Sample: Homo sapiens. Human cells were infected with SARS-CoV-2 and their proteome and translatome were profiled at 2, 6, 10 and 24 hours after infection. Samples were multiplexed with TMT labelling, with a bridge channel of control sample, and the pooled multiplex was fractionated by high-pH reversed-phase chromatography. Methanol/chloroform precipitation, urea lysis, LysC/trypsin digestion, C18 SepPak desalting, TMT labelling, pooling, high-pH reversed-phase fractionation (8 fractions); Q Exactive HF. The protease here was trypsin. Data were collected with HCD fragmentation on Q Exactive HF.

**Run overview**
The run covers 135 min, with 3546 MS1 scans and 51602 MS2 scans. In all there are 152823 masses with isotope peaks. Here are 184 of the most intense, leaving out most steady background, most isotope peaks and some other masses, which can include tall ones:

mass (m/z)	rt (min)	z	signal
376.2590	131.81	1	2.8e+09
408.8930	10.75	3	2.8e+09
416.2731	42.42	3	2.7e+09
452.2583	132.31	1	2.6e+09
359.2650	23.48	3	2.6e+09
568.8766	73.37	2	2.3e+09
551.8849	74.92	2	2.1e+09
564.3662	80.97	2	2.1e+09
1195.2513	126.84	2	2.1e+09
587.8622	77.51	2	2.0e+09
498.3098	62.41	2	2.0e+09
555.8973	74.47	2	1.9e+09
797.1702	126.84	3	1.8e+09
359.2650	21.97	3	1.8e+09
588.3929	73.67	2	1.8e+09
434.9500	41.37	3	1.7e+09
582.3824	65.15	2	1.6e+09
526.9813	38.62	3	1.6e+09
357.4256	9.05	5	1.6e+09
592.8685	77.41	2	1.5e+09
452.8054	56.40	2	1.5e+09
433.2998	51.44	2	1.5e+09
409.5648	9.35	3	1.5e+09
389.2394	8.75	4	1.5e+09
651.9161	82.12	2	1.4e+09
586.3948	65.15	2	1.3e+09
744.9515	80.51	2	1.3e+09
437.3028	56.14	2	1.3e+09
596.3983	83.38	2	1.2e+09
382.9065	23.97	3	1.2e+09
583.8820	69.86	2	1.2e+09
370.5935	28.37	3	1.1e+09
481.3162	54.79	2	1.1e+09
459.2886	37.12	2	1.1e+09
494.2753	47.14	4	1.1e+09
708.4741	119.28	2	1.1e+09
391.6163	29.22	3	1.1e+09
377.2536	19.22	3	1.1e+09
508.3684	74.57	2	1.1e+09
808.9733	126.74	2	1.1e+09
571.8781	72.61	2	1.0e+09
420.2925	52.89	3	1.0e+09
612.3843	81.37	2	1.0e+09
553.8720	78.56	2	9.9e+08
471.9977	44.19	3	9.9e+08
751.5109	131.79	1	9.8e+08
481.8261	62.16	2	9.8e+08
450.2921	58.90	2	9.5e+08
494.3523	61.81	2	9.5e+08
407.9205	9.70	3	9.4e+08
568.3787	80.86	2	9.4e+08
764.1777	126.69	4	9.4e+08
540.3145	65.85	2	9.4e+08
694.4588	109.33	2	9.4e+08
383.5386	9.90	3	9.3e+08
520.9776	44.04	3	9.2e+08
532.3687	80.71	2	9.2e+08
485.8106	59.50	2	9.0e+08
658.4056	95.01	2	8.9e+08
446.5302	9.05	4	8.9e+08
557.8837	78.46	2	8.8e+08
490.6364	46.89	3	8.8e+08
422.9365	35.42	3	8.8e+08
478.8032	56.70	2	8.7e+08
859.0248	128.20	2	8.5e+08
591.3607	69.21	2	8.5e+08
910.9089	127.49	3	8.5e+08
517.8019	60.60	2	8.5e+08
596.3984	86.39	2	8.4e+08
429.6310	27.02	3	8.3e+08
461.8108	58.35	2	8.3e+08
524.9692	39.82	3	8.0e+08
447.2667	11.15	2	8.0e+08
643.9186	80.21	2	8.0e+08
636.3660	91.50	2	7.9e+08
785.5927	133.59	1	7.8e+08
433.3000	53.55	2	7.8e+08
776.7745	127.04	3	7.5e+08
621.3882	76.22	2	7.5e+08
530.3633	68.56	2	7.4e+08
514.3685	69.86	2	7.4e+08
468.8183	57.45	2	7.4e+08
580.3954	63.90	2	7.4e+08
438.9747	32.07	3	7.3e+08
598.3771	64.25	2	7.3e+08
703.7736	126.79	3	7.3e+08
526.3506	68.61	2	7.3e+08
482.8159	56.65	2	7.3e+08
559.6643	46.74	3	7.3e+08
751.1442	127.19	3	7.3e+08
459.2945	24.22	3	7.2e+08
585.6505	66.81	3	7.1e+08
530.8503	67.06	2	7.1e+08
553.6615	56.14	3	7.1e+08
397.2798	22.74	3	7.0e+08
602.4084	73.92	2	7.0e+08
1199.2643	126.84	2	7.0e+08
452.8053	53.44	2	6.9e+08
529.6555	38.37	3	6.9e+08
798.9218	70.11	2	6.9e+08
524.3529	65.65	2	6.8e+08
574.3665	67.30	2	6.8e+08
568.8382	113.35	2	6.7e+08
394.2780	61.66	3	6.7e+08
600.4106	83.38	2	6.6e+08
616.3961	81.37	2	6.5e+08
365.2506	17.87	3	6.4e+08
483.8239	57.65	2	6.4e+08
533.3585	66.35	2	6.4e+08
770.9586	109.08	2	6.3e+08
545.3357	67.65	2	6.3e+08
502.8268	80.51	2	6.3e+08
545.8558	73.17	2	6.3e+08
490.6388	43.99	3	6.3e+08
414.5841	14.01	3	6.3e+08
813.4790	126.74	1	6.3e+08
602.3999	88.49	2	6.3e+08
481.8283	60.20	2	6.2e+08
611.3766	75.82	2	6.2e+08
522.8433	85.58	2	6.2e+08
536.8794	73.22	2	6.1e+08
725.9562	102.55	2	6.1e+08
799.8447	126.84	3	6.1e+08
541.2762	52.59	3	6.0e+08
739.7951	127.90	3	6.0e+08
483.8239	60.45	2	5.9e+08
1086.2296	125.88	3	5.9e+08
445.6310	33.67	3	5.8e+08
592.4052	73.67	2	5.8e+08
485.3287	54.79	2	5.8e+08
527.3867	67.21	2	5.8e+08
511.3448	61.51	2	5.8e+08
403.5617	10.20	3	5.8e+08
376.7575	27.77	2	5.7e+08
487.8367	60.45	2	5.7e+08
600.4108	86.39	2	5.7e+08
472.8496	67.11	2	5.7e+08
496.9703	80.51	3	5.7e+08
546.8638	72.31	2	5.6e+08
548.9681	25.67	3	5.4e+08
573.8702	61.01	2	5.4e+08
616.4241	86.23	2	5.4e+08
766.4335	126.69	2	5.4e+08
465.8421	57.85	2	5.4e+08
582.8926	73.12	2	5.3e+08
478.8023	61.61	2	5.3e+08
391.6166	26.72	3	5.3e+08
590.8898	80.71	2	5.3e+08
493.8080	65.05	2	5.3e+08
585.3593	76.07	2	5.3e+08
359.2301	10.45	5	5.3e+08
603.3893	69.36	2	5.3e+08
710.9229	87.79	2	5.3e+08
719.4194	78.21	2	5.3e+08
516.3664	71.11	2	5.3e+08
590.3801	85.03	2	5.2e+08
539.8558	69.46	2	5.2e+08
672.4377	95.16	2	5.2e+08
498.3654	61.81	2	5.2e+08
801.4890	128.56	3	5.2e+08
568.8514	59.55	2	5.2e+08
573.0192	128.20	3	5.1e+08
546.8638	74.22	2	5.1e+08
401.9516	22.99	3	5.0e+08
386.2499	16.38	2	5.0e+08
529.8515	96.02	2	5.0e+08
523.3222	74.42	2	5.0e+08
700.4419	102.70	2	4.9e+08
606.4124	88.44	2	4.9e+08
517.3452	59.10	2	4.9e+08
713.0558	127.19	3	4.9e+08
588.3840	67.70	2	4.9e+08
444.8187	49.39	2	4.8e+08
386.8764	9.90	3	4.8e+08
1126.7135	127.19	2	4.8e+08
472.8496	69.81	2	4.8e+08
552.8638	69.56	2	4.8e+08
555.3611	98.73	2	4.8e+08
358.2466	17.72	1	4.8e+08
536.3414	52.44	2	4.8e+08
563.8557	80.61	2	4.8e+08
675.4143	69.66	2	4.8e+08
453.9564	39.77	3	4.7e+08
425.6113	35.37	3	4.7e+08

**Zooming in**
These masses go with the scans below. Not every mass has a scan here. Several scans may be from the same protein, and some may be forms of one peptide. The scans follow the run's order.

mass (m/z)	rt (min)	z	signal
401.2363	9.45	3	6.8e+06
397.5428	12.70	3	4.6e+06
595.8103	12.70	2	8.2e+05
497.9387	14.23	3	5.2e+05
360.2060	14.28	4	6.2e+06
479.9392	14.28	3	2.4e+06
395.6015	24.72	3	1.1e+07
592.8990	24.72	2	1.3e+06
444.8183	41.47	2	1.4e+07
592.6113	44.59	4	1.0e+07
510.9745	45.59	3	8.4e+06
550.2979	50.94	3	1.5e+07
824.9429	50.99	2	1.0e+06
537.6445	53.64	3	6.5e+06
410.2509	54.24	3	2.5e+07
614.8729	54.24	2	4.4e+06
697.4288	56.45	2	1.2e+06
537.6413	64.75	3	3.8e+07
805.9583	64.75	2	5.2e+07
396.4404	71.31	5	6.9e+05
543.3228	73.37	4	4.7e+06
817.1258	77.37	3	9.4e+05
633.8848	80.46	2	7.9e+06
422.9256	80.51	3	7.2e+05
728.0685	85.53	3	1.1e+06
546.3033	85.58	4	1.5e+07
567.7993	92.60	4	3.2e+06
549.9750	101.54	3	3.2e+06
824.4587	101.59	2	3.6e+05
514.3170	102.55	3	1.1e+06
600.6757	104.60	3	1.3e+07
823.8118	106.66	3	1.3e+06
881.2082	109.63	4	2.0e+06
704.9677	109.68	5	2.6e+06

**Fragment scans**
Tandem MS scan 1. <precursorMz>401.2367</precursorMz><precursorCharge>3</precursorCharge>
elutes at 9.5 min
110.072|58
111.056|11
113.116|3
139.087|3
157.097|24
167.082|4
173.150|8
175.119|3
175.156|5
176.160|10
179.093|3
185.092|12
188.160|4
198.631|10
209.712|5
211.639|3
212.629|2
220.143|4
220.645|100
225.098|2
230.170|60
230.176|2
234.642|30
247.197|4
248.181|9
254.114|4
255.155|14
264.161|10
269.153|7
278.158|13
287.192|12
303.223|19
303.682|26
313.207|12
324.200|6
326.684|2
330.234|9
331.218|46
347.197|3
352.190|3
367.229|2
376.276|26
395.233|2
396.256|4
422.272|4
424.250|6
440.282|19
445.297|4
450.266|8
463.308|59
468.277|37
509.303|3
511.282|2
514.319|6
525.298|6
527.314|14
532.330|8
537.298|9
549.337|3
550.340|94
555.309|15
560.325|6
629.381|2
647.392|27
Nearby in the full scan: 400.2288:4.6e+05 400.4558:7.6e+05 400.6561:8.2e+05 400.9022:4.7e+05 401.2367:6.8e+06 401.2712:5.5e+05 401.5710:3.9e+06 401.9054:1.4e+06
Top hit: [TMT6plex]-THSPSSK[TMT6plex]
Reliability: 99%
Other candidates: none
Fragment matches:
| m/z | ion |
|---|---|
| 110.07 | immonium H |
| 157.10 | int SP-CO |
| 167.08 | int SP-H2O |
| 185.09 | int SP |
| 225.10 | int HS |
| 230.17 | tag ion |
| 234.64 | b2^2 |
| 269.15 | b3-H2O^2 |
| 278.16 | b3^2 |
| 303.22 | a1 |
| 324.20 | y4^2 |
| 326.68 | b4^2 |
| 331.22 | b1 |
| 376.28 | y1 |
| 395.23 | precursor-H2O^3 |
| 440.28 | a2 |
| 445.30 | y2-H2O |
| 450.27 | b2-H2O |
| 463.31 | y2 |
| 468.28 | b2 |
| 527.31 | a3 |
| 532.33 | y3-H2O |
| 537.30 | b3-H2O |
| 550.34 | y3 |
| 555.31 | b3 |
| 629.38 | y4-H2O |
| 647.39 | y4 |

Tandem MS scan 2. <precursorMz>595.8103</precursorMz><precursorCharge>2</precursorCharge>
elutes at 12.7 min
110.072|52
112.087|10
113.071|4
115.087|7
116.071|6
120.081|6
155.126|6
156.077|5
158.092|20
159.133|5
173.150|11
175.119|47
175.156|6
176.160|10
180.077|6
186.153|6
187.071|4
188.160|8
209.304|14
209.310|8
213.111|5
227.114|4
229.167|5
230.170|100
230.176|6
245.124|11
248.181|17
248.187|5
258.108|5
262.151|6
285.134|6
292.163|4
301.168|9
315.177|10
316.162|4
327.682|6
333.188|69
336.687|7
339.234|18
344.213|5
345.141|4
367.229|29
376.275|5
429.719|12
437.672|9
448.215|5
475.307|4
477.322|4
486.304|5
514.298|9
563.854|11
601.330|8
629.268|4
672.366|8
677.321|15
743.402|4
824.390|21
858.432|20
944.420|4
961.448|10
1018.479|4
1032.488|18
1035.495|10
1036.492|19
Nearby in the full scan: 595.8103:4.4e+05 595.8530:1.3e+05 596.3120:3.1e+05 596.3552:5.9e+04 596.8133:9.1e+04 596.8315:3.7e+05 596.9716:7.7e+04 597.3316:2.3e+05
Top hit: [TMT6plex]-HFSAADASR
Reliability: 99%
Other candidates: none
Fragment matches:
| m/z | ion |
|---|---|
| 110.07 | immonium H |
| 112.09 | immonium R-NH3 |
| 120.08 | immonium F |
| 158.09 | y1-NH3 |
| 175.12 | y1 |
| 187.07 | int AD |
| 230.17 | tag ion |
| 245.12 | y2-NH3 |
| 258.11 | int AAD |
| 262.15 | y2 |
| 315.18 | y3-H2O |
| 316.16 | y3-NH3 |
| 327.68 | b4-H2O^2 |
| 333.19 | y3 |
| 336.69 | b4^2 |
| 339.23 | a1 |
| 345.14 | int SAAD |
| 367.23 | b1 |
| 429.72 | b6^2 |
| 448.22 | y4 |
| 486.30 | a2 |
| 514.30 | b2 |
| 601.33 | b3 |
| 672.37 | b4 |
| 677.32 | y7 |
| 743.40 | b5 |
| 824.39 | y8 |
| 858.43 | b6 |

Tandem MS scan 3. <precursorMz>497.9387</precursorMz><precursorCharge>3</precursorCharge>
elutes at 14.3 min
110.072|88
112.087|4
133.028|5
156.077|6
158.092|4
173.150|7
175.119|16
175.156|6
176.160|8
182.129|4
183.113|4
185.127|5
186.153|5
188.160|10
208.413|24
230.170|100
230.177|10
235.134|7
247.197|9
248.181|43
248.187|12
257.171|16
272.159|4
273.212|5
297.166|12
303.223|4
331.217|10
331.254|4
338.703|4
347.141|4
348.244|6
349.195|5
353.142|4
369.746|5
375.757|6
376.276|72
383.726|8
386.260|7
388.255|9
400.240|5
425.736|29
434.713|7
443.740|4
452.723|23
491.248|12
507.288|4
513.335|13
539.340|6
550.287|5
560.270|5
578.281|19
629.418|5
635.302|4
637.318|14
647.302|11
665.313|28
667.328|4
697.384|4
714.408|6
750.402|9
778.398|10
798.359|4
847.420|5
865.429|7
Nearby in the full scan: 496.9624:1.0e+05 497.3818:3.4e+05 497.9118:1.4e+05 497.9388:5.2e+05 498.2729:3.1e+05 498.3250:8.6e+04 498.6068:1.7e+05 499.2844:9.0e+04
Top hit: [TMT6plex]-TC[Carbamidomethyl]SSLSNHK[TMT6plex]
Reliability: 99%
Other candidates: none
Fragment matches:
| m/z | ion |
|---|---|
| 110.07 | immonium H |
| 230.17 | tag ion |
| 257.17 | y2^2 |
| 303.22 | a1 |
| 331.22 | b1 |
| 349.20 | y4-NH3^2 |
| 376.28 | y1 |
| 491.25 | b2 |
| 513.34 | y2 |
| 550.29 | a3 |
| 560.27 | b3-H2O |
| 578.28 | b3 |
| 637.32 | a4 |
| 647.30 | b4-H2O |
| 665.31 | b4 |
| 697.38 | y4-NH3 |
| 714.41 | y4 |
| 750.40 | a5 |
| 778.40 | b5 |
| 847.42 | b6-H2O |
| 865.43 | b6 |

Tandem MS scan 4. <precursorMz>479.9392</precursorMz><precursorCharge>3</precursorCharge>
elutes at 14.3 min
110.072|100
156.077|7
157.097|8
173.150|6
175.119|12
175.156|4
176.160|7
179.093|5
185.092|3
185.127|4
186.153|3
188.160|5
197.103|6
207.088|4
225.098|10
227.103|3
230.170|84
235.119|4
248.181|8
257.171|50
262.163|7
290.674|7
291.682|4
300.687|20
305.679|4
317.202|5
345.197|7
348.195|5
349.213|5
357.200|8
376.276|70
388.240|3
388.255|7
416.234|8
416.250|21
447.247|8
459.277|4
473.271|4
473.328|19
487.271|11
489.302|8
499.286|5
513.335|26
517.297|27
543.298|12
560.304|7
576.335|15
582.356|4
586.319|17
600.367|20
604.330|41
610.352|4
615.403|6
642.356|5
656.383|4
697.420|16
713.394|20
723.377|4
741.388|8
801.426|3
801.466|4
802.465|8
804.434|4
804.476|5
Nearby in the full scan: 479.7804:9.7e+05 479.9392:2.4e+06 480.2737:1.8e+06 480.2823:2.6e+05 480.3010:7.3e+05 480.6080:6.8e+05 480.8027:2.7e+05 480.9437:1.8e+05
Top hit: [TMT6plex]-WTSHPSHK[TMT6plex]
Reliability: 99%
Other candidates: none
Fragment matches:
| m/z | ion |
|---|---|
| 110.07 | immonium H |
| 157.10 | int PS-CO |
| 185.09 | int PS |
| 197.10 | int SH-CO |
| 207.09 | int SH-H2O |
| 225.10 | int SH |
| 230.17 | tag ion |
| 235.12 | int HP |
| 257.17 | y2^2 |
| 291.68 | y3-H2O^2 |
| 300.69 | y3^2 |
| 349.21 | y4^2 |
| 376.28 | y1 |
| 388.26 | a1 |
| 416.25 | b1 |
| 489.30 | a2 |
| 499.29 | b2-H2O |
| 513.34 | y2 |
| 517.30 | b2 |
| 576.34 | a3 |
| 582.36 | y3-H2O |
| 586.32 | b3-H2O |
| 600.37 | y3 |
| 604.33 | b3 |
| 697.42 | y4 |
| 713.39 | a4 |
| 723.38 | b4-H2O |
| 741.39 | b4 |

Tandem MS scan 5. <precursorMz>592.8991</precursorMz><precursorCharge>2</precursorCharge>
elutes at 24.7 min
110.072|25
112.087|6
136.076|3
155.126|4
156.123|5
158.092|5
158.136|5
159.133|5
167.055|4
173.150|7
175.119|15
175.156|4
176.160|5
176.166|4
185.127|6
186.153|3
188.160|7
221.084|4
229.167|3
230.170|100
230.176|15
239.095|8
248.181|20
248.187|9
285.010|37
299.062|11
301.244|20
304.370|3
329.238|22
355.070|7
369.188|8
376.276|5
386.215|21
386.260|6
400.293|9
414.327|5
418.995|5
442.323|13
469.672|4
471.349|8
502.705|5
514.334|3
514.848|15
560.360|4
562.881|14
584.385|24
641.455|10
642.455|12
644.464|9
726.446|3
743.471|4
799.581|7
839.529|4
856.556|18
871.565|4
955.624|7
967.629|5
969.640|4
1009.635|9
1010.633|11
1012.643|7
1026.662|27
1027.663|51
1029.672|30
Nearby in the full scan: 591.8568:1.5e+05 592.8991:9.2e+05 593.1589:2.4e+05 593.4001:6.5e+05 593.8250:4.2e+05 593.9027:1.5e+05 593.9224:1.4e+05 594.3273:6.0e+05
Top hit: [TMT6plex]-VLK[TMT6plex]PGGR
Reliability: 90%
Other candidates: none
Fragment matches:
| m/z | ion |
|---|---|
| 112.09 | immonium R-NH3 |
| 158.09 | y1-NH3 |
| 175.12 | y1 |
| 230.17 | tag ion |
| 301.24 | a1 |
| 329.24 | b1 |
| 369.19 | y4-NH3 |
| 386.22 | y4 |
| 414.33 | a2 |
| 442.32 | b2 |
| 584.39 | precursor-NH3^2 |
| 726.45 | y5-NH3 |
| 743.47 | y5 |
| 799.58 | b3 |
| 839.53 | y6-NH3 |
| 856.56 | y6 |

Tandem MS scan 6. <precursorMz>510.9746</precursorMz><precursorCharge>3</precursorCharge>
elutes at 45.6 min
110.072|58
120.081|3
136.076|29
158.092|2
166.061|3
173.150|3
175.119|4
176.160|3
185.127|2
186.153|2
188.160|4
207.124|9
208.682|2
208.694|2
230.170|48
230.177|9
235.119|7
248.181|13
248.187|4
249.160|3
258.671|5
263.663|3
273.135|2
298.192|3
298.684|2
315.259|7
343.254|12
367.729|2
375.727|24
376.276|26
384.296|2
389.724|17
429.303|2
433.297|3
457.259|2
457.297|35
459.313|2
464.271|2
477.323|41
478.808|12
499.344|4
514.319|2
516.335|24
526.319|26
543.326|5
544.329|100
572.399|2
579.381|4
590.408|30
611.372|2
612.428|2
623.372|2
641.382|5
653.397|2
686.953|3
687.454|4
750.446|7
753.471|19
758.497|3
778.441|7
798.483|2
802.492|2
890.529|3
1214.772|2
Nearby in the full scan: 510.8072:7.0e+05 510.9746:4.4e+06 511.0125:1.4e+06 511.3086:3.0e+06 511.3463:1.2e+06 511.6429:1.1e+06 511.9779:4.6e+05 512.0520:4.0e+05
Top hit: [TMT6plex]-INSPHYLTK[TMT6plex]
Reliability: 99%
Other candidates: none
Fragment matches:
| m/z | ion |
|---|---|
| 110.07 | immonium H |
| 136.08 | immonium Y |
| 207.12 | int PH-CO |
| 230.17 | tag ion |
| 235.12 | int PH |
| 315.26 | a1 |
| 343.25 | b1 |
| 376.28 | y1 |
| 389.72 | b5^2 |
| 429.30 | a2 |
| 457.30 | b2 |
| 459.31 | y2-H2O |
| 477.32 | y2 |
| 516.34 | a3 |
| 526.32 | b3-H2O |
| 544.33 | b3 |
| 572.40 | y3-H2O |
| 590.41 | y3 |
| 623.37 | b4-H2O |
| 641.38 | b4 |
| 750.45 | a5 |
| 753.47 | y4 |
| 778.44 | b5 |
| 890.53 | y5 |

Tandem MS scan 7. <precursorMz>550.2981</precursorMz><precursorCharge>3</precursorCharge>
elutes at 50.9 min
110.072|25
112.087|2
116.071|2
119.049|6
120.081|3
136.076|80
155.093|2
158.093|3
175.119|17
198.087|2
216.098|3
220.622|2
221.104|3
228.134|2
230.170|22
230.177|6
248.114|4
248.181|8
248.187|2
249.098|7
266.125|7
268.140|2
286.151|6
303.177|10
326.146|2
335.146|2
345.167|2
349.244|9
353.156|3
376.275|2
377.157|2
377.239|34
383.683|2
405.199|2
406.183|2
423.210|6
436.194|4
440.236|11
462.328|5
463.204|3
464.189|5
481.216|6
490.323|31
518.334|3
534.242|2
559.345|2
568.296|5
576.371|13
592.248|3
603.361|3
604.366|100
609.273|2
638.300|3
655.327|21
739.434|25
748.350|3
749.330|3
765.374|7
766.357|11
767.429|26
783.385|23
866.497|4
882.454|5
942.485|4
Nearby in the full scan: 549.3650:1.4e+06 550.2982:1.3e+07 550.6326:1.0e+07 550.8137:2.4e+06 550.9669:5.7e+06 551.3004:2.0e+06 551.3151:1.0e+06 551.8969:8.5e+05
Top hit: [TMT6plex]-FLNYVQSQHQR
Reliability: 99%
Other candidates: none
Fragment matches:
| m/z | ion |
|---|---|
| 110.07 | immonium H |
| 112.09 | immonium R-NH3 |
| 120.08 | immonium F |
| 136.08 | immonium Y |
| 158.09 | y1-NH3 |
| 175.12 | y1 |
| 198.09 | int QS-H2O |
| 216.10 | int QS |
| 220.62 | y3^2 |
| 228.13 | int LN |
| 230.17 | tag ion |
| 266.13 | int QH |
| 286.15 | y2-NH3 |
| 303.18 | y2 |
| 335.15 | int SQH-H2O |
| 349.24 | a1 |
| 353.16 | int SQH |
| 377.24 | b1 |
| 383.68 | y6-NH3^2 |
| 423.21 | y3-NH3 |
| 440.24 | y3 |
| 462.33 | a2 |
| 481.22 | int QSQH |
| 490.32 | b2 |
| 568.30 | y4 |
| 576.37 | a3 |
| 604.37 | b3 |
| 638.30 | y5-NH3 |
| 655.33 | y5 |
| 739.43 | a4 |
| 765.37 | y6-H2O |
| 766.36 | y6-NH3 |
| 767.43 | b4 |
| 783.39 | y6 |
| 866.50 | b5 |
| 882.45 | y7 |

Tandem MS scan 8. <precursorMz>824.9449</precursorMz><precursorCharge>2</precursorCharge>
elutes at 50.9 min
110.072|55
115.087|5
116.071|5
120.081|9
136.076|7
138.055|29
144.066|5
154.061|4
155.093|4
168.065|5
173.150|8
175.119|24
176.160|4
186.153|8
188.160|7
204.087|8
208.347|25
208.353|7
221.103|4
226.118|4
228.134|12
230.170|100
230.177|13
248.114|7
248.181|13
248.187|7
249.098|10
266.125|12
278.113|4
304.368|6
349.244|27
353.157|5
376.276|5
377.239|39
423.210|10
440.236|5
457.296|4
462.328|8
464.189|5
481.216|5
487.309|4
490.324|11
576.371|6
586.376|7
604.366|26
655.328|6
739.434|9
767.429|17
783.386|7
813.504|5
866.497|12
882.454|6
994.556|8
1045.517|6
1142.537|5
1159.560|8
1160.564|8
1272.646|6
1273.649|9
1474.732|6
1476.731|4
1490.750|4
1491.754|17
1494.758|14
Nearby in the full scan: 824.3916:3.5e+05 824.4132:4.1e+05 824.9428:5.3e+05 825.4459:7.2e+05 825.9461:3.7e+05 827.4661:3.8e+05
Same neutral mass as scan 7, in a different charge state and at about the same time. Recurring here: scan 7's b3, b4, b5, y1, y3, y5, y6 and y7.
Top hit: [TMT6plex]-FLNYVQSQHQR
Reliability: 99%
Other candidates: none
Fragment matches:
| m/z | ion |
|---|---|
| 110.07 | immonium H |
| 120.08 | immonium F |
| 136.08 | immonium Y |
| 175.12 | y1 |
| 228.13 | int LN |
| 230.17 | tag ion |
| 266.13 | int QH |
| 278.11 | int NY |
| 349.24 | a1 |
| 353.16 | int SQH |
| 377.24 | b1 |
| 423.21 | y3-NH3 |
| 440.24 | y3 |
| 462.33 | a2 |
| 481.22 | int QSQH |
| 490.32 | b2 |
| 576.37 | a3 |
| 604.37 | b3 |
| 655.33 | y5 |
| 739.43 | a4 |
| 767.43 | b4 |
| 783.39 | y6 |
| 866.50 | b5 |
| 882.45 | y7 |
| 994.56 | b6 |
| 1045.52 | y8 |
| 1142.54 | y9-NH3 |
| 1159.56 | y9 |
| 1160.56 | y9 13C |
| 1272.65 | y10 |

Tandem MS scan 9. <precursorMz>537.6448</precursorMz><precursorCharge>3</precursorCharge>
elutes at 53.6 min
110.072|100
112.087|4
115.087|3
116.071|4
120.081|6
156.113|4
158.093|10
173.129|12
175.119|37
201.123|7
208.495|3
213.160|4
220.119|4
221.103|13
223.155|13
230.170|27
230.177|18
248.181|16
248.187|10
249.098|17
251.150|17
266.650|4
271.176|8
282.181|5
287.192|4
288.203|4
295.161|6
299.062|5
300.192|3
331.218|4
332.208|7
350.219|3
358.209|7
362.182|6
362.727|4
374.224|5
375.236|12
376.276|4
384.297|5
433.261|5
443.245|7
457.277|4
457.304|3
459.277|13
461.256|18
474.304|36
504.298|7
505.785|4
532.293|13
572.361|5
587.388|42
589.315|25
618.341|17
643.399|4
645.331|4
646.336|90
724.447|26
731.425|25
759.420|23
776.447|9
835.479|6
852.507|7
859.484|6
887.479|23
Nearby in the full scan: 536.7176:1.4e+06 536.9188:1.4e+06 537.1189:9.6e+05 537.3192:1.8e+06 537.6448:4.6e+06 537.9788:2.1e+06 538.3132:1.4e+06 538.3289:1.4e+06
Top hit: [TMT6plex]-GSSAGGLQHLVSIR
Reliability: 99%
Other candidates: none
Fragment matches:
| m/z | ion |
|---|---|
| 110.07 | immonium H |
| 112.09 | immonium R-NH3 |
| 158.09 | y1-NH3 |
| 173.13 | int SI-CO |
| 175.12 | y1 |
| 201.12 | int SI |
| 213.16 | int LV |
| 223.16 | int HL-CO |
| 230.17 | tag ion |
| 251.15 | int HL |
| 271.18 | y2-NH3 |
| 282.18 | int LVS-H2O |
| 287.19 | b1 |
| 288.20 | y2 |
| 300.19 | int LVS |
| 350.22 | int HLV |
| 358.21 | y3-NH3 |
| 362.73 | y6^2 |
| 374.22 | b2 |
| 375.24 | y3 |
| 433.26 | a3 |
| 443.25 | b3-H2O |
| 457.28 | y4-NH3 |
| 461.26 | b3 |
| 474.30 | y4 |
| 504.30 | a4 |
| 532.29 | b4 |
| 587.39 | y5 |
| 589.32 | b5 |
| 618.34 | a6 |
| 646.34 | b6 |
| 724.45 | y6 |
| 731.43 | a7 |
| 759.42 | b7 |
| 835.48 | y7-NH3 |
| 852.51 | y7 |
| 859.48 | a8 |
| 887.48 | b8 |

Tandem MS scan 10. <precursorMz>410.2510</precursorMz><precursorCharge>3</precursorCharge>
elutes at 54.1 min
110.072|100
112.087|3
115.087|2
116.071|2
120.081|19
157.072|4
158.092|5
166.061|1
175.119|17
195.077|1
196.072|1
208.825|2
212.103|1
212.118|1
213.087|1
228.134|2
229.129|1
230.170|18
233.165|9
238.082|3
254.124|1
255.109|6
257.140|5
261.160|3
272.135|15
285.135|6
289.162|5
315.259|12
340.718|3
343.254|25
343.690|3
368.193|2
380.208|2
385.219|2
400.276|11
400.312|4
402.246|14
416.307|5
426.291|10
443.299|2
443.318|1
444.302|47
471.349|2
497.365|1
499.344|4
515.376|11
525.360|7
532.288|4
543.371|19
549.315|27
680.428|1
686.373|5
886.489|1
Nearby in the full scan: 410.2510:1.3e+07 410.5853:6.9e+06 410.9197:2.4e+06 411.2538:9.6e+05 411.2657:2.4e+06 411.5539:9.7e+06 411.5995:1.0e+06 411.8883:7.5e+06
Top hit: [TMT6plex]-ITVHFINR
Reliability: 99%
Other candidates: none
Fragment matches:
| m/z | ion |
|---|---|
| 110.07 | immonium H |
| 112.09 | immonium R-NH3 |
| 120.08 | immonium F |
| 158.09 | y1-NH3 |
| 175.12 | y1 |
| 228.13 | int IN |
| 230.17 | tag ion |
| 233.17 | int FI-CO |
| 257.14 | int HF-CO |
| 261.16 | int FI |
| 272.14 | y2-NH3 |
| 285.14 | int HF |
| 289.16 | y2 |
| 315.26 | a1 |
| 340.72 | b4^2 |
| 343.25 | b1 |
| 343.69 | y5^2 |
| 385.22 | y3-NH3 |
| 402.25 | y3 |
| 416.31 | a2 |
| 426.29 | b2-H2O |
| 444.30 | b2 |
| 515.38 | a3 |
| 525.36 | b3-H2O |
| 532.29 | y4-NH3 |
| 543.37 | b3 |
| 549.32 | y4 |
| 680.43 | b4 |
| 686.37 | y5 |
| 886.49 | y7 |

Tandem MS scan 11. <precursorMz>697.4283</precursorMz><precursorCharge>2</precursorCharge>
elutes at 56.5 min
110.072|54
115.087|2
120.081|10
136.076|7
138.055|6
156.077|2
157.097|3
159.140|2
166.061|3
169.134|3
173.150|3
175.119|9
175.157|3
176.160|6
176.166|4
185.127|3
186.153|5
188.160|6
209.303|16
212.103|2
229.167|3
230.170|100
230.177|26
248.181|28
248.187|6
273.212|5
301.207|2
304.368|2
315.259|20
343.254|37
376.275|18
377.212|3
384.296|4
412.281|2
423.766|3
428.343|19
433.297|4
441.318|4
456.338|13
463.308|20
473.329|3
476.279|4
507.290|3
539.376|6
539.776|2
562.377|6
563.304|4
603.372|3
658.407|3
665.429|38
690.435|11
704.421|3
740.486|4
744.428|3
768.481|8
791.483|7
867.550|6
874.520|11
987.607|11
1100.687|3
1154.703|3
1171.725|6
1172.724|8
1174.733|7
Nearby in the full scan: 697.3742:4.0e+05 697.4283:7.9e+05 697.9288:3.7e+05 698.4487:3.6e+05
Top hit: [TMT6plex]-LIM[Oxidation]TQVSK[TMT6plex]
Reliability: 99%
Other candidates: none
Fragment matches:
| m/z | ion |
|---|---|
| 230.17 | tag ion |
| 315.26 | a1 |
| 343.25 | b1 |
| 376.28 | y1 |
| 428.34 | a2 |
| 456.34 | b2 |
| 463.31 | y2 |
| 539.38 | b3-CH4SO |
| 562.38 | y3 |
| 603.37 | b3 |
| 665.43 | precursor-CH4SO^2 |
| 690.44 | y4 |
| 704.42 | b4 |
| 768.48 | b5-CH4SO |
| 791.48 | y5 |
| 867.55 | b6-CH4SO |
| 874.52 | y6-CH4SO |
| 987.61 | y7-CH4SO |

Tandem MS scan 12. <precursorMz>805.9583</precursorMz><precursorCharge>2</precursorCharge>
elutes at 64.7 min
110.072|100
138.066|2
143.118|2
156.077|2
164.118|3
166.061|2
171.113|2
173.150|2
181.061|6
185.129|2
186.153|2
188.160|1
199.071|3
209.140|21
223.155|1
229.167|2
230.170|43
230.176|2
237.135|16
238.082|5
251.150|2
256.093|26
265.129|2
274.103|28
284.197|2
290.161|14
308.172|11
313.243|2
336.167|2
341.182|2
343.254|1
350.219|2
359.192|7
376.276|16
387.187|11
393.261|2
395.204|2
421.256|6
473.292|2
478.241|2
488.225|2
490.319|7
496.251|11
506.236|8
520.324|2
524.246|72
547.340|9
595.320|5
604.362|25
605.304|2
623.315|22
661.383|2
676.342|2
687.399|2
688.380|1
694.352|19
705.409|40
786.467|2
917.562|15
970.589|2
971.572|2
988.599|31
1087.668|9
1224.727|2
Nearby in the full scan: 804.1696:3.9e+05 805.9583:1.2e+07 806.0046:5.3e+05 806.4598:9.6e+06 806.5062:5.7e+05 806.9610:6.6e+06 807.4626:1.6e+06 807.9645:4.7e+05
Top hit: [Acetyl]-SSGIHVALVTGGNK[TMT6plex]
Reliability: 99%
Other candidates: none
Fragment matches:
| m/z | ion |
|---|---|
| 110.07 | immonium H |
| 143.12 | int GI-CO |
| 171.11 | int GI |
| 185.13 | int AL |
| 199.07 | b2-H2O |
| 209.14 | int HV-CO |
| 223.16 | int IH-CO |
| 230.17 | tag ion |
| 237.14 | int HV |
| 251.15 | int IH |
| 256.09 | b3-H2O |
| 274.10 | b3 |
| 284.20 | int VAL |
| 308.17 | int GIH |
| 350.22 | int IHV |
| 359.19 | a4 |
| 376.28 | y1 |
| 387.19 | b4 |
| 395.20 | int SGIH |
| 421.26 | int IHVA |
| 473.29 | y2-NH3 |
| 490.32 | y2 |
| 496.25 | a5 |
| 506.24 | b5-H2O |
| 524.25 | b5 |
| 547.34 | y3 |
| 595.32 | a6 |
| 604.36 | y4 |
| 605.30 | b6-H2O |
| 623.32 | b6 |
| 676.34 | b7-H2O |
| 687.40 | y5-H2O |
| 688.38 | y5-NH3 |
| 694.35 | b7 |
| 705.41 | y5 |
| 786.47 | y6-H2O |
| 917.56 | y7 |
| 970.59 | y8-H2O |
| 971.57 | y8-NH3 |
| 988.60 | y8 |
| 1087.67 | y9 |
| 1224.73 | y10 |

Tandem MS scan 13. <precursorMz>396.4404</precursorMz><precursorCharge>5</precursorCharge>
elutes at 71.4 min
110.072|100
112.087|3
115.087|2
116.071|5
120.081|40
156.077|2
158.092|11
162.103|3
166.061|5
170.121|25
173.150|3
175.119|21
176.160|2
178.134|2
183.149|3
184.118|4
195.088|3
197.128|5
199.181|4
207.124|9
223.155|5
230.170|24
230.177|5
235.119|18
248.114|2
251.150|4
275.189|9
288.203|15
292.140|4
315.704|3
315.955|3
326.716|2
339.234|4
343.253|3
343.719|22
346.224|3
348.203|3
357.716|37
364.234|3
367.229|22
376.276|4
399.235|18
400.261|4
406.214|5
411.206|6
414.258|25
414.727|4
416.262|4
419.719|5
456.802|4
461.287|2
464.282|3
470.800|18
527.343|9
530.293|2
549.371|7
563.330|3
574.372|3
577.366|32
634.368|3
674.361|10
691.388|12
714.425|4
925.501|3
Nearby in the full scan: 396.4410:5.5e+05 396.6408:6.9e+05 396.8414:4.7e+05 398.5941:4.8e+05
Top hit: [TMT6plex]-HPLHLLIPHGAFQIR
Reliability: 99%
Other candidates: none
Fragment matches:
| m/z | ion |
|---|---|
| 110.07 | immonium H |
| 112.09 | immonium R-NH3 |
| 120.08 | immonium F |
| 158.09 | y1-NH3 |
| 175.12 | y1 |
| 184.12 | b1^2 |
| 195.09 | int HG |
| 207.12 | int PH-CO |
| 223.16 | int LH-CO |
| 230.17 | tag ion |
| 235.12 | int PH |
| 251.15 | int LH |
| 288.20 | y2 |
| 292.14 | int PHG |
| 339.23 | a1 |
| 348.20 | int PLH |
| 357.72 | b4^2 |
| 364.23 | int LHL |
| 367.23 | b1 |
| 399.24 | y3-NH3 |
| 406.21 | y7-NH3^2 |
| 414.26 | b5^2 |
| 414.73 | y7^2 |
| 416.26 | y3 |
| 461.29 | int PLHL |
| 464.28 | b2 |
| 470.80 | b6^2 |
| 527.34 | b7^2 |
| 549.37 | a3 |
| 563.33 | y4 |
| 574.37 | int PLHLL |
| 577.37 | b3 |
| 634.37 | y5 |
| 674.36 | y6-NH3 |
| 691.39 | y6 |
| 714.43 | b4 |
| 925.50 | y8 |

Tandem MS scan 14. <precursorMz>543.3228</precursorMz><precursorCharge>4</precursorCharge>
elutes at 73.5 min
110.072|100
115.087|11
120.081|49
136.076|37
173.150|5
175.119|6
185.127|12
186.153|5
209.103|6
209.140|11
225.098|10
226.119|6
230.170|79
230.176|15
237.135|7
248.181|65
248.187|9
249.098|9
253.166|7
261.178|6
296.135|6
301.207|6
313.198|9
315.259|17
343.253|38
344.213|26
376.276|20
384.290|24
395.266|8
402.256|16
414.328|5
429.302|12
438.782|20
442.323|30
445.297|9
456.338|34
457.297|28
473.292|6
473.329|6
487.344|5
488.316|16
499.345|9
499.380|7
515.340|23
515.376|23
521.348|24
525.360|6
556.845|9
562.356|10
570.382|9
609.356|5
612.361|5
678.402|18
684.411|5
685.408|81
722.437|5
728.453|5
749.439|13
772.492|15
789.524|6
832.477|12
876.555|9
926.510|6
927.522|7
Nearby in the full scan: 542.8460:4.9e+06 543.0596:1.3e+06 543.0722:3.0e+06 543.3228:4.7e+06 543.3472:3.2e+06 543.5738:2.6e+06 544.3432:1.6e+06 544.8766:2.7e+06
Top hit: no peptide assigned

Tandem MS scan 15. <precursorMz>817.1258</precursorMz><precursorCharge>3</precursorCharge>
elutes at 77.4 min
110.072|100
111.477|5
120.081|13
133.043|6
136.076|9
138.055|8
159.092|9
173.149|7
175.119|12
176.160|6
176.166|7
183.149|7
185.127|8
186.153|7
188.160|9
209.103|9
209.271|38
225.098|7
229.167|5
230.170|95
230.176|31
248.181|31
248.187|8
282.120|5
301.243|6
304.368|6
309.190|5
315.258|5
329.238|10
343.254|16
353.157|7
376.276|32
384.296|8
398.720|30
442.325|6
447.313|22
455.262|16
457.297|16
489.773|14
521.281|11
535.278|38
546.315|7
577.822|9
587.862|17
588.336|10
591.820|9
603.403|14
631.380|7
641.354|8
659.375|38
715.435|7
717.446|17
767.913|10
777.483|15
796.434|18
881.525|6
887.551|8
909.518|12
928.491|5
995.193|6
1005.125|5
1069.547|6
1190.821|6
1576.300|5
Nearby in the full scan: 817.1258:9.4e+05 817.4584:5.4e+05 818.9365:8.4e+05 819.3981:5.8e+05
Top hit: [TMT6plex]-INMAHLC[Carbamidomethyl]IVGSHAVNGVAK[TMT6plex]
Reliability: 99%
Other candidates: none
Fragment matches:
| m/z | ion |
|---|---|
| 110.07 | immonium H |
| 133.04 | immonium C(cam) |
| 209.10 | int AH |
| 225.10 | int SH |
| 230.17 | tag ion |
| 282.12 | int GSH |
| 315.26 | a1 |
| 343.25 | b1 |
| 353.16 | int GSHA |
| 376.28 | y1 |
| 398.72 | b5^2 |
| 447.31 | y2 |
| 455.26 | b6^2 |
| 457.30 | b2 |
| 535.28 | b7^2 |
| 588.34 | b3 |
| 591.82 | b8^2 |
| 603.40 | y4 |
| 631.38 | a4 |
| 641.35 | b9^2 |
| 659.38 | b4 |
| 717.45 | y5 |
| 796.43 | b5 |
| 881.53 | a6 |
| 887.55 | y7 |
| 909.52 | b6 |
| 1069.55 | b7 |

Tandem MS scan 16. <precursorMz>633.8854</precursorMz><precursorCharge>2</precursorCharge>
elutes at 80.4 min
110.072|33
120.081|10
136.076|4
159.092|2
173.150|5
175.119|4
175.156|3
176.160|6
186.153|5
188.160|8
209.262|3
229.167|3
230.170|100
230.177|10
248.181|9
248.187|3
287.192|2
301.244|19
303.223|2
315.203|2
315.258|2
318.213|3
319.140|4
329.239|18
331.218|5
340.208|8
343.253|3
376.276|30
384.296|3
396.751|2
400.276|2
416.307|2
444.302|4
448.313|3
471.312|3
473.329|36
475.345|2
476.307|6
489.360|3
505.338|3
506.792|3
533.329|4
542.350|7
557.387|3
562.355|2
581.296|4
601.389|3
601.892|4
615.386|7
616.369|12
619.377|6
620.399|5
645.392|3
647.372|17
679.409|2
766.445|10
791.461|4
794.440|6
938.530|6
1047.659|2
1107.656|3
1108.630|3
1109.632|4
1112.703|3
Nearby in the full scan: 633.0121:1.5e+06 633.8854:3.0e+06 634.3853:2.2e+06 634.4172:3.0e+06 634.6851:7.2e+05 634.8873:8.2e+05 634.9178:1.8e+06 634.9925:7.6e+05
Top hit: [TMT6plex]-VFGNFPK[TMT6plex]
Reliability: 99%
Other candidates: none
Fragment matches:
| m/z | ion |
|---|---|
| 120.08 | immonium F |
| 230.17 | tag ion |
| 301.24 | a1 |
| 319.14 | int FGN |
| 329.24 | b1 |
| 376.28 | y1 |
| 448.31 | a2 |
| 473.33 | y2 |
| 476.31 | b2 |
| 505.34 | a3 |
| 533.33 | b3 |
| 619.38 | a4 |
| 620.40 | y3 |
| 647.37 | b4 |
| 766.45 | a5 |
| 791.46 | y5 |
| 794.44 | b5 |
| 938.53 | y6 |

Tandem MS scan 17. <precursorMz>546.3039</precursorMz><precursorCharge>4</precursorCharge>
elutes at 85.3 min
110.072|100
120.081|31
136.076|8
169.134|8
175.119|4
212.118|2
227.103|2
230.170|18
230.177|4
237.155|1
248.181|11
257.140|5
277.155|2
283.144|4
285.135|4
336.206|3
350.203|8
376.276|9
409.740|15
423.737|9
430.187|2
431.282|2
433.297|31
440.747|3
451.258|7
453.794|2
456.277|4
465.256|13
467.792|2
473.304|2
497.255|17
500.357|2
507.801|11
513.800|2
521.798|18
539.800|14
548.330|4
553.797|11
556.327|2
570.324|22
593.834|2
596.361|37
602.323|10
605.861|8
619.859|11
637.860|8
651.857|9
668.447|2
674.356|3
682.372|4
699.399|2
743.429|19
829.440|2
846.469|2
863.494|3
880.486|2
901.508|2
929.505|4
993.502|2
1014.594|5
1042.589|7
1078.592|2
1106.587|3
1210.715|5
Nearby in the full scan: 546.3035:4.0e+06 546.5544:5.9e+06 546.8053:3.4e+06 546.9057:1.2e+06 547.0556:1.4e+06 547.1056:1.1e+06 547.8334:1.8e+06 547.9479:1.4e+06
Top hit: [TMT6plex]-SRPEFM[Oxidation]LPVHFYGK[TMT6plex]
Reliability: 99%
Other candidates: none
Fragment matches:
| m/z | ion |
|---|---|
| 110.07 | immonium H |
| 120.08 | immonium F |
| 136.08 | immonium Y |
| 227.10 | int PE |
| 230.17 | tag ion |
| 237.16 | b2^2 |
| 257.14 | int HF-CO |
| 285.14 | int HF |
| 350.20 | b4^2 |
| 376.28 | y1 |
| 423.74 | b5^2 |
| 433.30 | y2 |
| 440.75 | y5^2 |
| 456.28 | b2-NH3 |
| 473.30 | b2 |
| 497.26 | b6^2 |
| 553.80 | b7^2 |
| 596.36 | y3 |
| 602.32 | b8^2 |
| 651.86 | b9^2 |
| 682.37 | b4-NH3 |
| 699.40 | b4 |
| 743.43 | y4 |
| 829.44 | b5-NH3 |
| 846.47 | b5 |
| 880.49 | y5 |
| 929.51 | b6-CH4SO |
| 993.50 | b6 |
| 1042.59 | b7-CH4SO |
| 1078.59 | a7 |
| 1106.59 | b7 |

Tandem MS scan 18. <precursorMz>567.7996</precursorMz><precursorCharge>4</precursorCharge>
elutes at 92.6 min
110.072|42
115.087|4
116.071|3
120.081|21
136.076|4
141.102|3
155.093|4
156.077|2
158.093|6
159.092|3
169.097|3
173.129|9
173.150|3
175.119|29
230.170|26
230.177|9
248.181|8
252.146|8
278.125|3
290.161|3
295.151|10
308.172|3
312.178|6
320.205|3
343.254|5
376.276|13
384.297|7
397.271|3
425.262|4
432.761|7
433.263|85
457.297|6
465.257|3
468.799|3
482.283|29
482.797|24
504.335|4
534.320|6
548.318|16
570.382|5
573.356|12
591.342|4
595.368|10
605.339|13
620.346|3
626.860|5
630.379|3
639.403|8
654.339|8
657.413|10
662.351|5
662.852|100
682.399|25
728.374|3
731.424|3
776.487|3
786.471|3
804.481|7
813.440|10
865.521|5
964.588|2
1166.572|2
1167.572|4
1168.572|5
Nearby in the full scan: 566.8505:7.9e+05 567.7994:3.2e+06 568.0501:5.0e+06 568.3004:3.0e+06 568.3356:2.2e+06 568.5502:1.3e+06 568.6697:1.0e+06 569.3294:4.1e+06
Top hit: [TMT6plex]-K[TMT6plex]YDVMNDMMSLGIHR
Reliability: 99%
Other candidates: none
Fragment matches:
| m/z | ion |
|---|---|
| 110.07 | immonium H |
| 136.08 | immonium Y |
| 158.09 | y1-NH3 |
| 175.12 | y1 |
| 230.17 | tag ion |
| 295.15 | y2-NH3 |
| 308.17 | int GIH |
| 312.18 | y2 |
| 425.26 | y3 |
| 433.26 | b3^2 |
| 465.26 | y4-NH3 |
| 482.28 | y4 |
| 482.80 | b4^2 |
| 548.32 | b5^2 |
| 595.37 | y5 |
| 605.34 | b6^2 |
| 654.34 | b7-NH3^2 |
| 662.85 | b7^2 |
| 682.40 | y6 |
| 728.37 | b8^2 |
| 813.44 | y7 |
| 865.52 | b3 |
| 964.59 | b4 |

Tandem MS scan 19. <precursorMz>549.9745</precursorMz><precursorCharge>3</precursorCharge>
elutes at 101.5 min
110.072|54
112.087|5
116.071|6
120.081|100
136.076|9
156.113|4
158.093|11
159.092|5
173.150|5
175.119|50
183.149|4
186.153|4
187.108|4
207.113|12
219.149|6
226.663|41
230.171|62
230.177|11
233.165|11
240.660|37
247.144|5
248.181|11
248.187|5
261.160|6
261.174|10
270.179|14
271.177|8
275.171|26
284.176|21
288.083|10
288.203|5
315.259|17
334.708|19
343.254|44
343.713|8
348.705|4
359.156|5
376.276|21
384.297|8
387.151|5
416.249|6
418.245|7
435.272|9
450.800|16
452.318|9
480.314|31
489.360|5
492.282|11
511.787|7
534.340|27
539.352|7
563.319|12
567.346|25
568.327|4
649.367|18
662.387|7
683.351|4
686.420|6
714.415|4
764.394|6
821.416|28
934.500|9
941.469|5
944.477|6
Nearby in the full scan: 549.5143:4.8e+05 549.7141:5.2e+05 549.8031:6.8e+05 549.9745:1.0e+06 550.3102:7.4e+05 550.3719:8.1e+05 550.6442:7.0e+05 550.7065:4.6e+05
Top hit: [TMT6plex]-LHSFLGDDVFLR
Reliability: 99%
Other candidates: none
Fragment matches:
| m/z | ion |
|---|---|
| 110.07 | immonium H |
| 112.09 | immonium R-NH3 |
| 120.08 | immonium F |
| 158.09 | y1-NH3 |
| 175.12 | y1 |
| 219.15 | int VF-CO |
| 230.17 | tag ion |
| 233.17 | int FL-CO |
| 240.66 | b2^2 |
| 247.14 | int VF |
| 261.16 | int FL |
| 271.18 | y2-NH3 |
| 275.17 | b3-H2O^2 |
| 284.18 | b3^2 |
| 288.08 | int GDD |
| 288.20 | y2 |
| 315.26 | a1 |
| 343.25 | b1 |
| 348.71 | b4-H2O^2 |
| 387.15 | int GDDV |
| 418.25 | y3-NH3 |
| 435.27 | y3 |
| 452.32 | a2 |
| 480.31 | b2 |
| 534.34 | y4 |
| 539.35 | a3 |
| 567.35 | b3 |
| 649.37 | y5 |
| 686.42 | a4 |
| 714.42 | b4 |
| 764.39 | y6 |
| 821.42 | y7 |
| 934.50 | y8 |

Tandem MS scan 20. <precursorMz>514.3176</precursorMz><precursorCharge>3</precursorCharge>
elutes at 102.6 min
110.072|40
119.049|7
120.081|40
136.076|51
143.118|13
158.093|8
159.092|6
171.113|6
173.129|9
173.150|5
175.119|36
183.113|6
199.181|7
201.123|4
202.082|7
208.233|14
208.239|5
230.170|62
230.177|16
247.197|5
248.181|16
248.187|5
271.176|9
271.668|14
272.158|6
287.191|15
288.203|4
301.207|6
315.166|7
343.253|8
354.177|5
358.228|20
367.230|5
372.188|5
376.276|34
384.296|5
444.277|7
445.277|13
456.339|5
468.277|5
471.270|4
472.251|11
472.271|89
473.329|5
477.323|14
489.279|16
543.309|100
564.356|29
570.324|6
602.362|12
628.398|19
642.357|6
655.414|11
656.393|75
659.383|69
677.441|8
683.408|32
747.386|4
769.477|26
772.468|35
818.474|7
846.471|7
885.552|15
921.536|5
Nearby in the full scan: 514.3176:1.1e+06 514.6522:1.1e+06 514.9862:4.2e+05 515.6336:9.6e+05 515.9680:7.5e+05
Top hit: [TMT6plex]-QNALLLGLNSIR
Reliability: 99%
Other candidates: none
Fragment matches:
| m/z | ion |
|---|---|
| 143.12 | int LG-CO |
| 158.09 | y1-NH3 |
| 171.11 | int LG |
| 173.13 | int SI-CO |
| 175.12 | y1 |
| 183.11 | int SI-H2O |
| 201.12 | int SI |
| 202.08 | int NS |
| 230.17 | tag ion |
| 271.18 | y2-NH3 |
| 288.20 | y2 |
| 315.17 | int LNS |
| 358.23 | b1 |
| 372.19 | int GLNS |
| 444.28 | a2 |
| 471.27 | y4-H2O |
| 472.25 | y4-NH3 |
| 472.27 | b2 |
| 489.28 | y4 |
| 543.31 | b3 |
| 602.36 | y5 |
| 628.40 | a4 |
| 642.36 | y6-NH3 |
| 656.39 | b4 |
| 659.38 | y6 |
| 769.48 | b5 |
| 772.47 | y7 |
| 885.55 | y8 |

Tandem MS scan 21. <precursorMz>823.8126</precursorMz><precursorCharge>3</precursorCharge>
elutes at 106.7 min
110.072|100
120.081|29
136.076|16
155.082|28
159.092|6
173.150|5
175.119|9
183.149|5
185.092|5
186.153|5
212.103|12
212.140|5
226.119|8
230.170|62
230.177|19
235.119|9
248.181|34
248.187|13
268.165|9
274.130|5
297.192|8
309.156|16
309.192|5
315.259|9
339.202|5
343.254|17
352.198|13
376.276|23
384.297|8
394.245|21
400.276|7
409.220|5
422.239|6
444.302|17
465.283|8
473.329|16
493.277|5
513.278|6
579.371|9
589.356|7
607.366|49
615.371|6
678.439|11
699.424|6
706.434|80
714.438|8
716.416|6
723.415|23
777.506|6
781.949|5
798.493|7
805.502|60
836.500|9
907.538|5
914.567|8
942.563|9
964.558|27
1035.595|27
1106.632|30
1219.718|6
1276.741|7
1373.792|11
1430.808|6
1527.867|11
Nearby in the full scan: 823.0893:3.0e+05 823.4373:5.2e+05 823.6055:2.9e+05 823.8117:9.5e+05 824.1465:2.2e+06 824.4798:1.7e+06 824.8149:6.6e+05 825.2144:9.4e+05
Top hit: [TMT6plex]-ITYVVHPGPGLAAGALPLSGPPR
Reliability: 99%
Other candidates: none
Fragment matches:
| m/z | ion |
|---|---|
| 110.07 | immonium H |
| 136.08 | immonium Y |
| 155.08 | int PG |
| 175.12 | y1 |
| 212.10 | int GPG |
| 230.17 | tag ion |
| 235.12 | int HP |
| 268.17 | int PGL |
| 309.16 | int PGPG |
| 315.26 | a1 |
| 339.20 | int PGLA |
| 343.25 | b1 |
| 352.20 | y3-NH3 |
| 409.22 | y4-NH3 |
| 422.24 | int PGPGL |
| 444.30 | b2 |
| 493.28 | int PGPGLA |
| 513.28 | y5 |
| 579.37 | a3 |
| 589.36 | b3-H2O |
| 607.37 | b3 |
| 678.44 | a4 |
| 706.43 | b4 |
| 723.42 | y7 |
| 777.51 | a5 |
| 781.95 | b14^2 |
| 805.50 | b5 |
| 836.50 | y8 |
| 907.54 | y9 |
| 914.57 | a6 |
| 942.56 | b6 |
| 964.56 | y10 |
| 1035.60 | y11 |
| 1106.63 | y12 |
| 1219.72 | y13 |
| 1276.74 | y14 |
| 1373.79 | y15 |
| 1430.81 | y16 |
| 1527.87 | y17 |

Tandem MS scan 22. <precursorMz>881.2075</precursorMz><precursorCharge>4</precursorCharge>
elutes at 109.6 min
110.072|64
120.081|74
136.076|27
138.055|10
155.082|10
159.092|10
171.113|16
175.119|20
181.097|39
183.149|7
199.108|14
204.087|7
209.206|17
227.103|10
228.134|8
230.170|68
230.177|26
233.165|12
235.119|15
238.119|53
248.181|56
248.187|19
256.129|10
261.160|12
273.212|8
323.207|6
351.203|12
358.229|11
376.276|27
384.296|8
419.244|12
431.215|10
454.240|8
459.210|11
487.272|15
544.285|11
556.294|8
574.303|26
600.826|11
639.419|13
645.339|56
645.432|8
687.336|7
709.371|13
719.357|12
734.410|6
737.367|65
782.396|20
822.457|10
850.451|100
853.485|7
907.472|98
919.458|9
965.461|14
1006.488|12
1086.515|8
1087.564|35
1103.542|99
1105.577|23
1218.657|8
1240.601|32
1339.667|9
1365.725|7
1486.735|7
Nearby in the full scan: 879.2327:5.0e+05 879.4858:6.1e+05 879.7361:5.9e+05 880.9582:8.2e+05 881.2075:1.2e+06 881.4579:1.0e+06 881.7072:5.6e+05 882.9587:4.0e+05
Top hit: [TMT6plex]-QESYLGPTLFLLGGNSQFVHPSHHPEIMR at M+1
Reliability: 99%
Other candidates: none
Fragment matches:
| m/z | ion |
|---|---|
| 110.07 | immonium H |
| 120.08 | immonium F |
| 136.08 | immonium Y |
| 155.08 | int GP |
| 171.11 | int LG |
| 175.12 | y1 |
| 181.10 | int PT-H2O |
| 199.11 | int PT |
| 227.10 | int PE |
| 228.13 | int LGG |
| 230.17 | tag ion |
| 233.17 | int LF-CO |
| 235.12 | int HP |
| 238.12 | int GPT-H2O |
| 256.13 | int GPT |
| 261.16 | int LF |
| 358.23 | b1 |
| 419.24 | y3 |
| 459.21 | int HPSH |
| 487.27 | b2 |
| 556.29 | b3-H2O |
| 574.30 | b3 |
| 645.34 | y5 |
| 709.37 | a4 |
| 737.37 | b4 |
| 782.40 | y6 |
| 822.46 | a5 |
| 850.45 | b5 |
| 907.47 | b6 |
| 919.46 | y7 |
| 965.46 | y17^2 |
| 1006.49 | y8 |
| 1086.52 | y9-NH3 |
| 1087.56 | b8-H2O |
| 1103.54 | y9 |
| 1105.58 | b8 |
| 1218.66 | b9 |
| 1240.60 | y10 |
| 1339.67 | y11 |
| 1365.73 | b10 |
| 1486.74 | y12 |

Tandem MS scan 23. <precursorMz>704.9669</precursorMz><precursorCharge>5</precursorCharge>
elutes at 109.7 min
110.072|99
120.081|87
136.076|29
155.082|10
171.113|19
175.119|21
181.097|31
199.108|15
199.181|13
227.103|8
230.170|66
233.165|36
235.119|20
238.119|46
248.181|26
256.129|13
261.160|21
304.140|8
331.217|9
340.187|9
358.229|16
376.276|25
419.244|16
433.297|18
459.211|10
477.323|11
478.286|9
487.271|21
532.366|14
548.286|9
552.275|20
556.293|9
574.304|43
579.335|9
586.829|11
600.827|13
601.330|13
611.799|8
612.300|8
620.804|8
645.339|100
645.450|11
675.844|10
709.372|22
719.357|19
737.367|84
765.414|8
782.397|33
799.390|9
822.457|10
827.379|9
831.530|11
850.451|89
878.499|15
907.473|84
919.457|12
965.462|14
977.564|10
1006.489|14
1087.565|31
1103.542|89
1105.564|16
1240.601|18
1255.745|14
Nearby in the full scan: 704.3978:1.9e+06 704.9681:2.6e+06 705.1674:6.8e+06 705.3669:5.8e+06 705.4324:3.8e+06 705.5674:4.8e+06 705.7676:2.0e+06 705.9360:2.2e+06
Top hit: [TMT6plex]-QESYLGPTLFLLGGNSQFVHPSHHPEIMR
Reliability: 99%
Other candidates: none
Fragment matches:
| m/z | ion |
|---|---|
| 110.07 | immonium H |
| 120.08 | immonium F |
| 136.08 | immonium Y |
| 155.08 | int GP |
| 171.11 | int LG |
| 175.12 | y1 |
| 181.10 | int PT-H2O |
| 199.11 | int PT |
| 227.10 | int PE |
| 230.17 | tag ion |
| 233.17 | int LF-CO |
| 235.12 | int HP |
| 238.12 | int GPT-H2O |
| 256.13 | int GPT |
| 261.16 | int LF |
| 340.19 | int PEI |
| 358.23 | b1 |
| 419.24 | y3 |
| 459.21 | int HPSH |
| 487.27 | b2 |
| 548.29 | y4 |
| 552.28 | y9^2 |
| 556.29 | b3-H2O |
| 574.30 | b3 |
| 611.80 | y10-H2O^2 |
| 612.30 | y10-H2O^2 13C |
| 620.80 | y10^2 |
| 645.34 | y5 |
| 709.37 | a4 |
| 737.37 | b4 |
| 782.40 | y6 |
| 799.39 | y13-NH3^2 |
| 822.46 | a5 |
| 850.45 | b5 |
| 907.47 | b6 |
| 919.46 | y7 |
| 965.46 | y17^2 |
| 1006.49 | y8 |
| 1087.57 | b8-H2O |
| 1103.54 | y9 |
| 1105.56 | b8 |
| 1240.60 | y10 |
Looks chimeric with: [TMT6plex]-TFTWLVGK[TMT6plex] (2+, m/z 705.43): y1 376.28, y2 433.30, b2 478.29, y3 532.37, b3 579.34, y4 645.45, b4 765.41, y5 831.53, b5 878.50, b6 977.56

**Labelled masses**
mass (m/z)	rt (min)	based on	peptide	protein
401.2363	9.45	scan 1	[TMT6plex]-THSPSSK[TMT6plex]	PTPRF
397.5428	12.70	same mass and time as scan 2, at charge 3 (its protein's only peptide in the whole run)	[TMT6plex]-HFSAADASR	UBL4A (rests on one peptide)
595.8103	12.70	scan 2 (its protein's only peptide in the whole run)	[TMT6plex]-HFSAADASR	UBL4A (rests on one peptide)
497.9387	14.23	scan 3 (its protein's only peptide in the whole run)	[TMT6plex]-TC[Carbamidomethyl]SSLSNHK[TMT6plex]	ZNF195 (rests on one peptide)
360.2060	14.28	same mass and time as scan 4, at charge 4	[TMT6plex]-WTSHPSHK[TMT6plex]	VILL
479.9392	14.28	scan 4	[TMT6plex]-WTSHPSHK[TMT6plex]	VILL
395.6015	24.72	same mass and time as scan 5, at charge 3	[TMT6plex]-VLK[TMT6plex]PGGR	COQ5
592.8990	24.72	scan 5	[TMT6plex]-VLK[TMT6plex]PGGR	COQ5
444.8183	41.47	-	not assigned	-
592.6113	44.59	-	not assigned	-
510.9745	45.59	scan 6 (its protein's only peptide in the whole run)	[TMT6plex]-INSPHYLTK[TMT6plex]	CAPN7 (rests on one peptide)
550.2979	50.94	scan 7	[TMT6plex]-FLNYVQSQHQR	COQ5
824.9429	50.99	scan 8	[TMT6plex]-FLNYVQSQHQR	COQ5
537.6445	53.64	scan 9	[TMT6plex]-GSSAGGLQHLVSIR	PTPRF
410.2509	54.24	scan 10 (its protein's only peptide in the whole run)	[TMT6plex]-ITVHFINR	FDX1 (rests on one peptide)
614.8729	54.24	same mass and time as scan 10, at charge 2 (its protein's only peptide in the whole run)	[TMT6plex]-ITVHFINR	FDX1 (rests on one peptide)
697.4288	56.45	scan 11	[TMT6plex]-LIM[Oxidation]TQVSK[TMT6plex]	GPC3
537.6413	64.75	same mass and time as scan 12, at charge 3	[Acetyl]-SSGIHVALVTGGNK[TMT6plex]	CBR1
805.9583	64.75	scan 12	[Acetyl]-SSGIHVALVTGGNK[TMT6plex]	CBR1
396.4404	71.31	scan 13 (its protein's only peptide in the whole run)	[TMT6plex]-HPLHLLIPHGAFQIR	RLIG1 (rests on one peptide)
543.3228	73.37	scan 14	not assigned	-
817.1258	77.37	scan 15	[TMT6plex]-INMAHLC[Carbamidomethyl]IVGSHAVNGVAK[TMT6plex]	PYGL
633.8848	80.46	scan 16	[TMT6plex]-VFGNFPK[TMT6plex]	GPC3
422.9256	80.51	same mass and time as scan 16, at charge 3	[TMT6plex]-VFGNFPK[TMT6plex]	GPC3
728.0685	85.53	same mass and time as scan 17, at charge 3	[TMT6plex]-SRPEFM[Oxidation]LPVHFYGK[TMT6plex]	PYGL
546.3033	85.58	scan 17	[TMT6plex]-SRPEFM[Oxidation]LPVHFYGK[TMT6plex]	PYGL
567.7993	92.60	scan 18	[TMT6plex]-K[TMT6plex]YDVMNDMMSLGIHR	COQ5
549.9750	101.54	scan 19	[TMT6plex]-LHSFLGDDVFLR	PYGL
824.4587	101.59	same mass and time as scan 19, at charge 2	[TMT6plex]-LHSFLGDDVFLR	PYGL
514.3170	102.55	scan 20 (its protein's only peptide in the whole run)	[TMT6plex]-QNALLLGLNSIR	NSUN6 (rests on one peptide)
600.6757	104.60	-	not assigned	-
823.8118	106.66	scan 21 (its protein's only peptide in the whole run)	[TMT6plex]-ITYVVHPGPGLAAGALPLSGPPR	LTBP1 (rests on one peptide)
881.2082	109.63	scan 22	[TMT6plex]-QESYLGPTLFLLGGNSQFVHPSHHPEIMR at M+1	ABHD11
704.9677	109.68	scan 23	[TMT6plex]-QESYLGPTLFLLGGNSQFVHPSHHPEIMR	ABHD11

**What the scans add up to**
- Scans 1 and 9: 2 peptides of Receptor-type tyrosine-protein phosphatase F (PTPRF, P10586). These scans cover residues 1081-1094 and 1289-1295 of its 1907 residues.
- Scans 5, 7, 8 and 18: 3 peptides of 2-methoxy-6-polyprenyl-1,4-benzoquinol methylase, mitochondrial (COQ5, Q5HYK3). These scans cover residues 78-92, 124-134 and 235-241 of its 327 residues.
- Scans 11 and 16: 2 peptides of Glypican-3 (GPC3, P51654). These scans cover residues 207-221 of its 580 residues.
- Scans 15, 17 and 19: 3 peptides of Glycogen phosphorylase, liver form (PYGL, P06737). These scans cover residues 193-206, 440-458 and 522-533 of its 847 residues.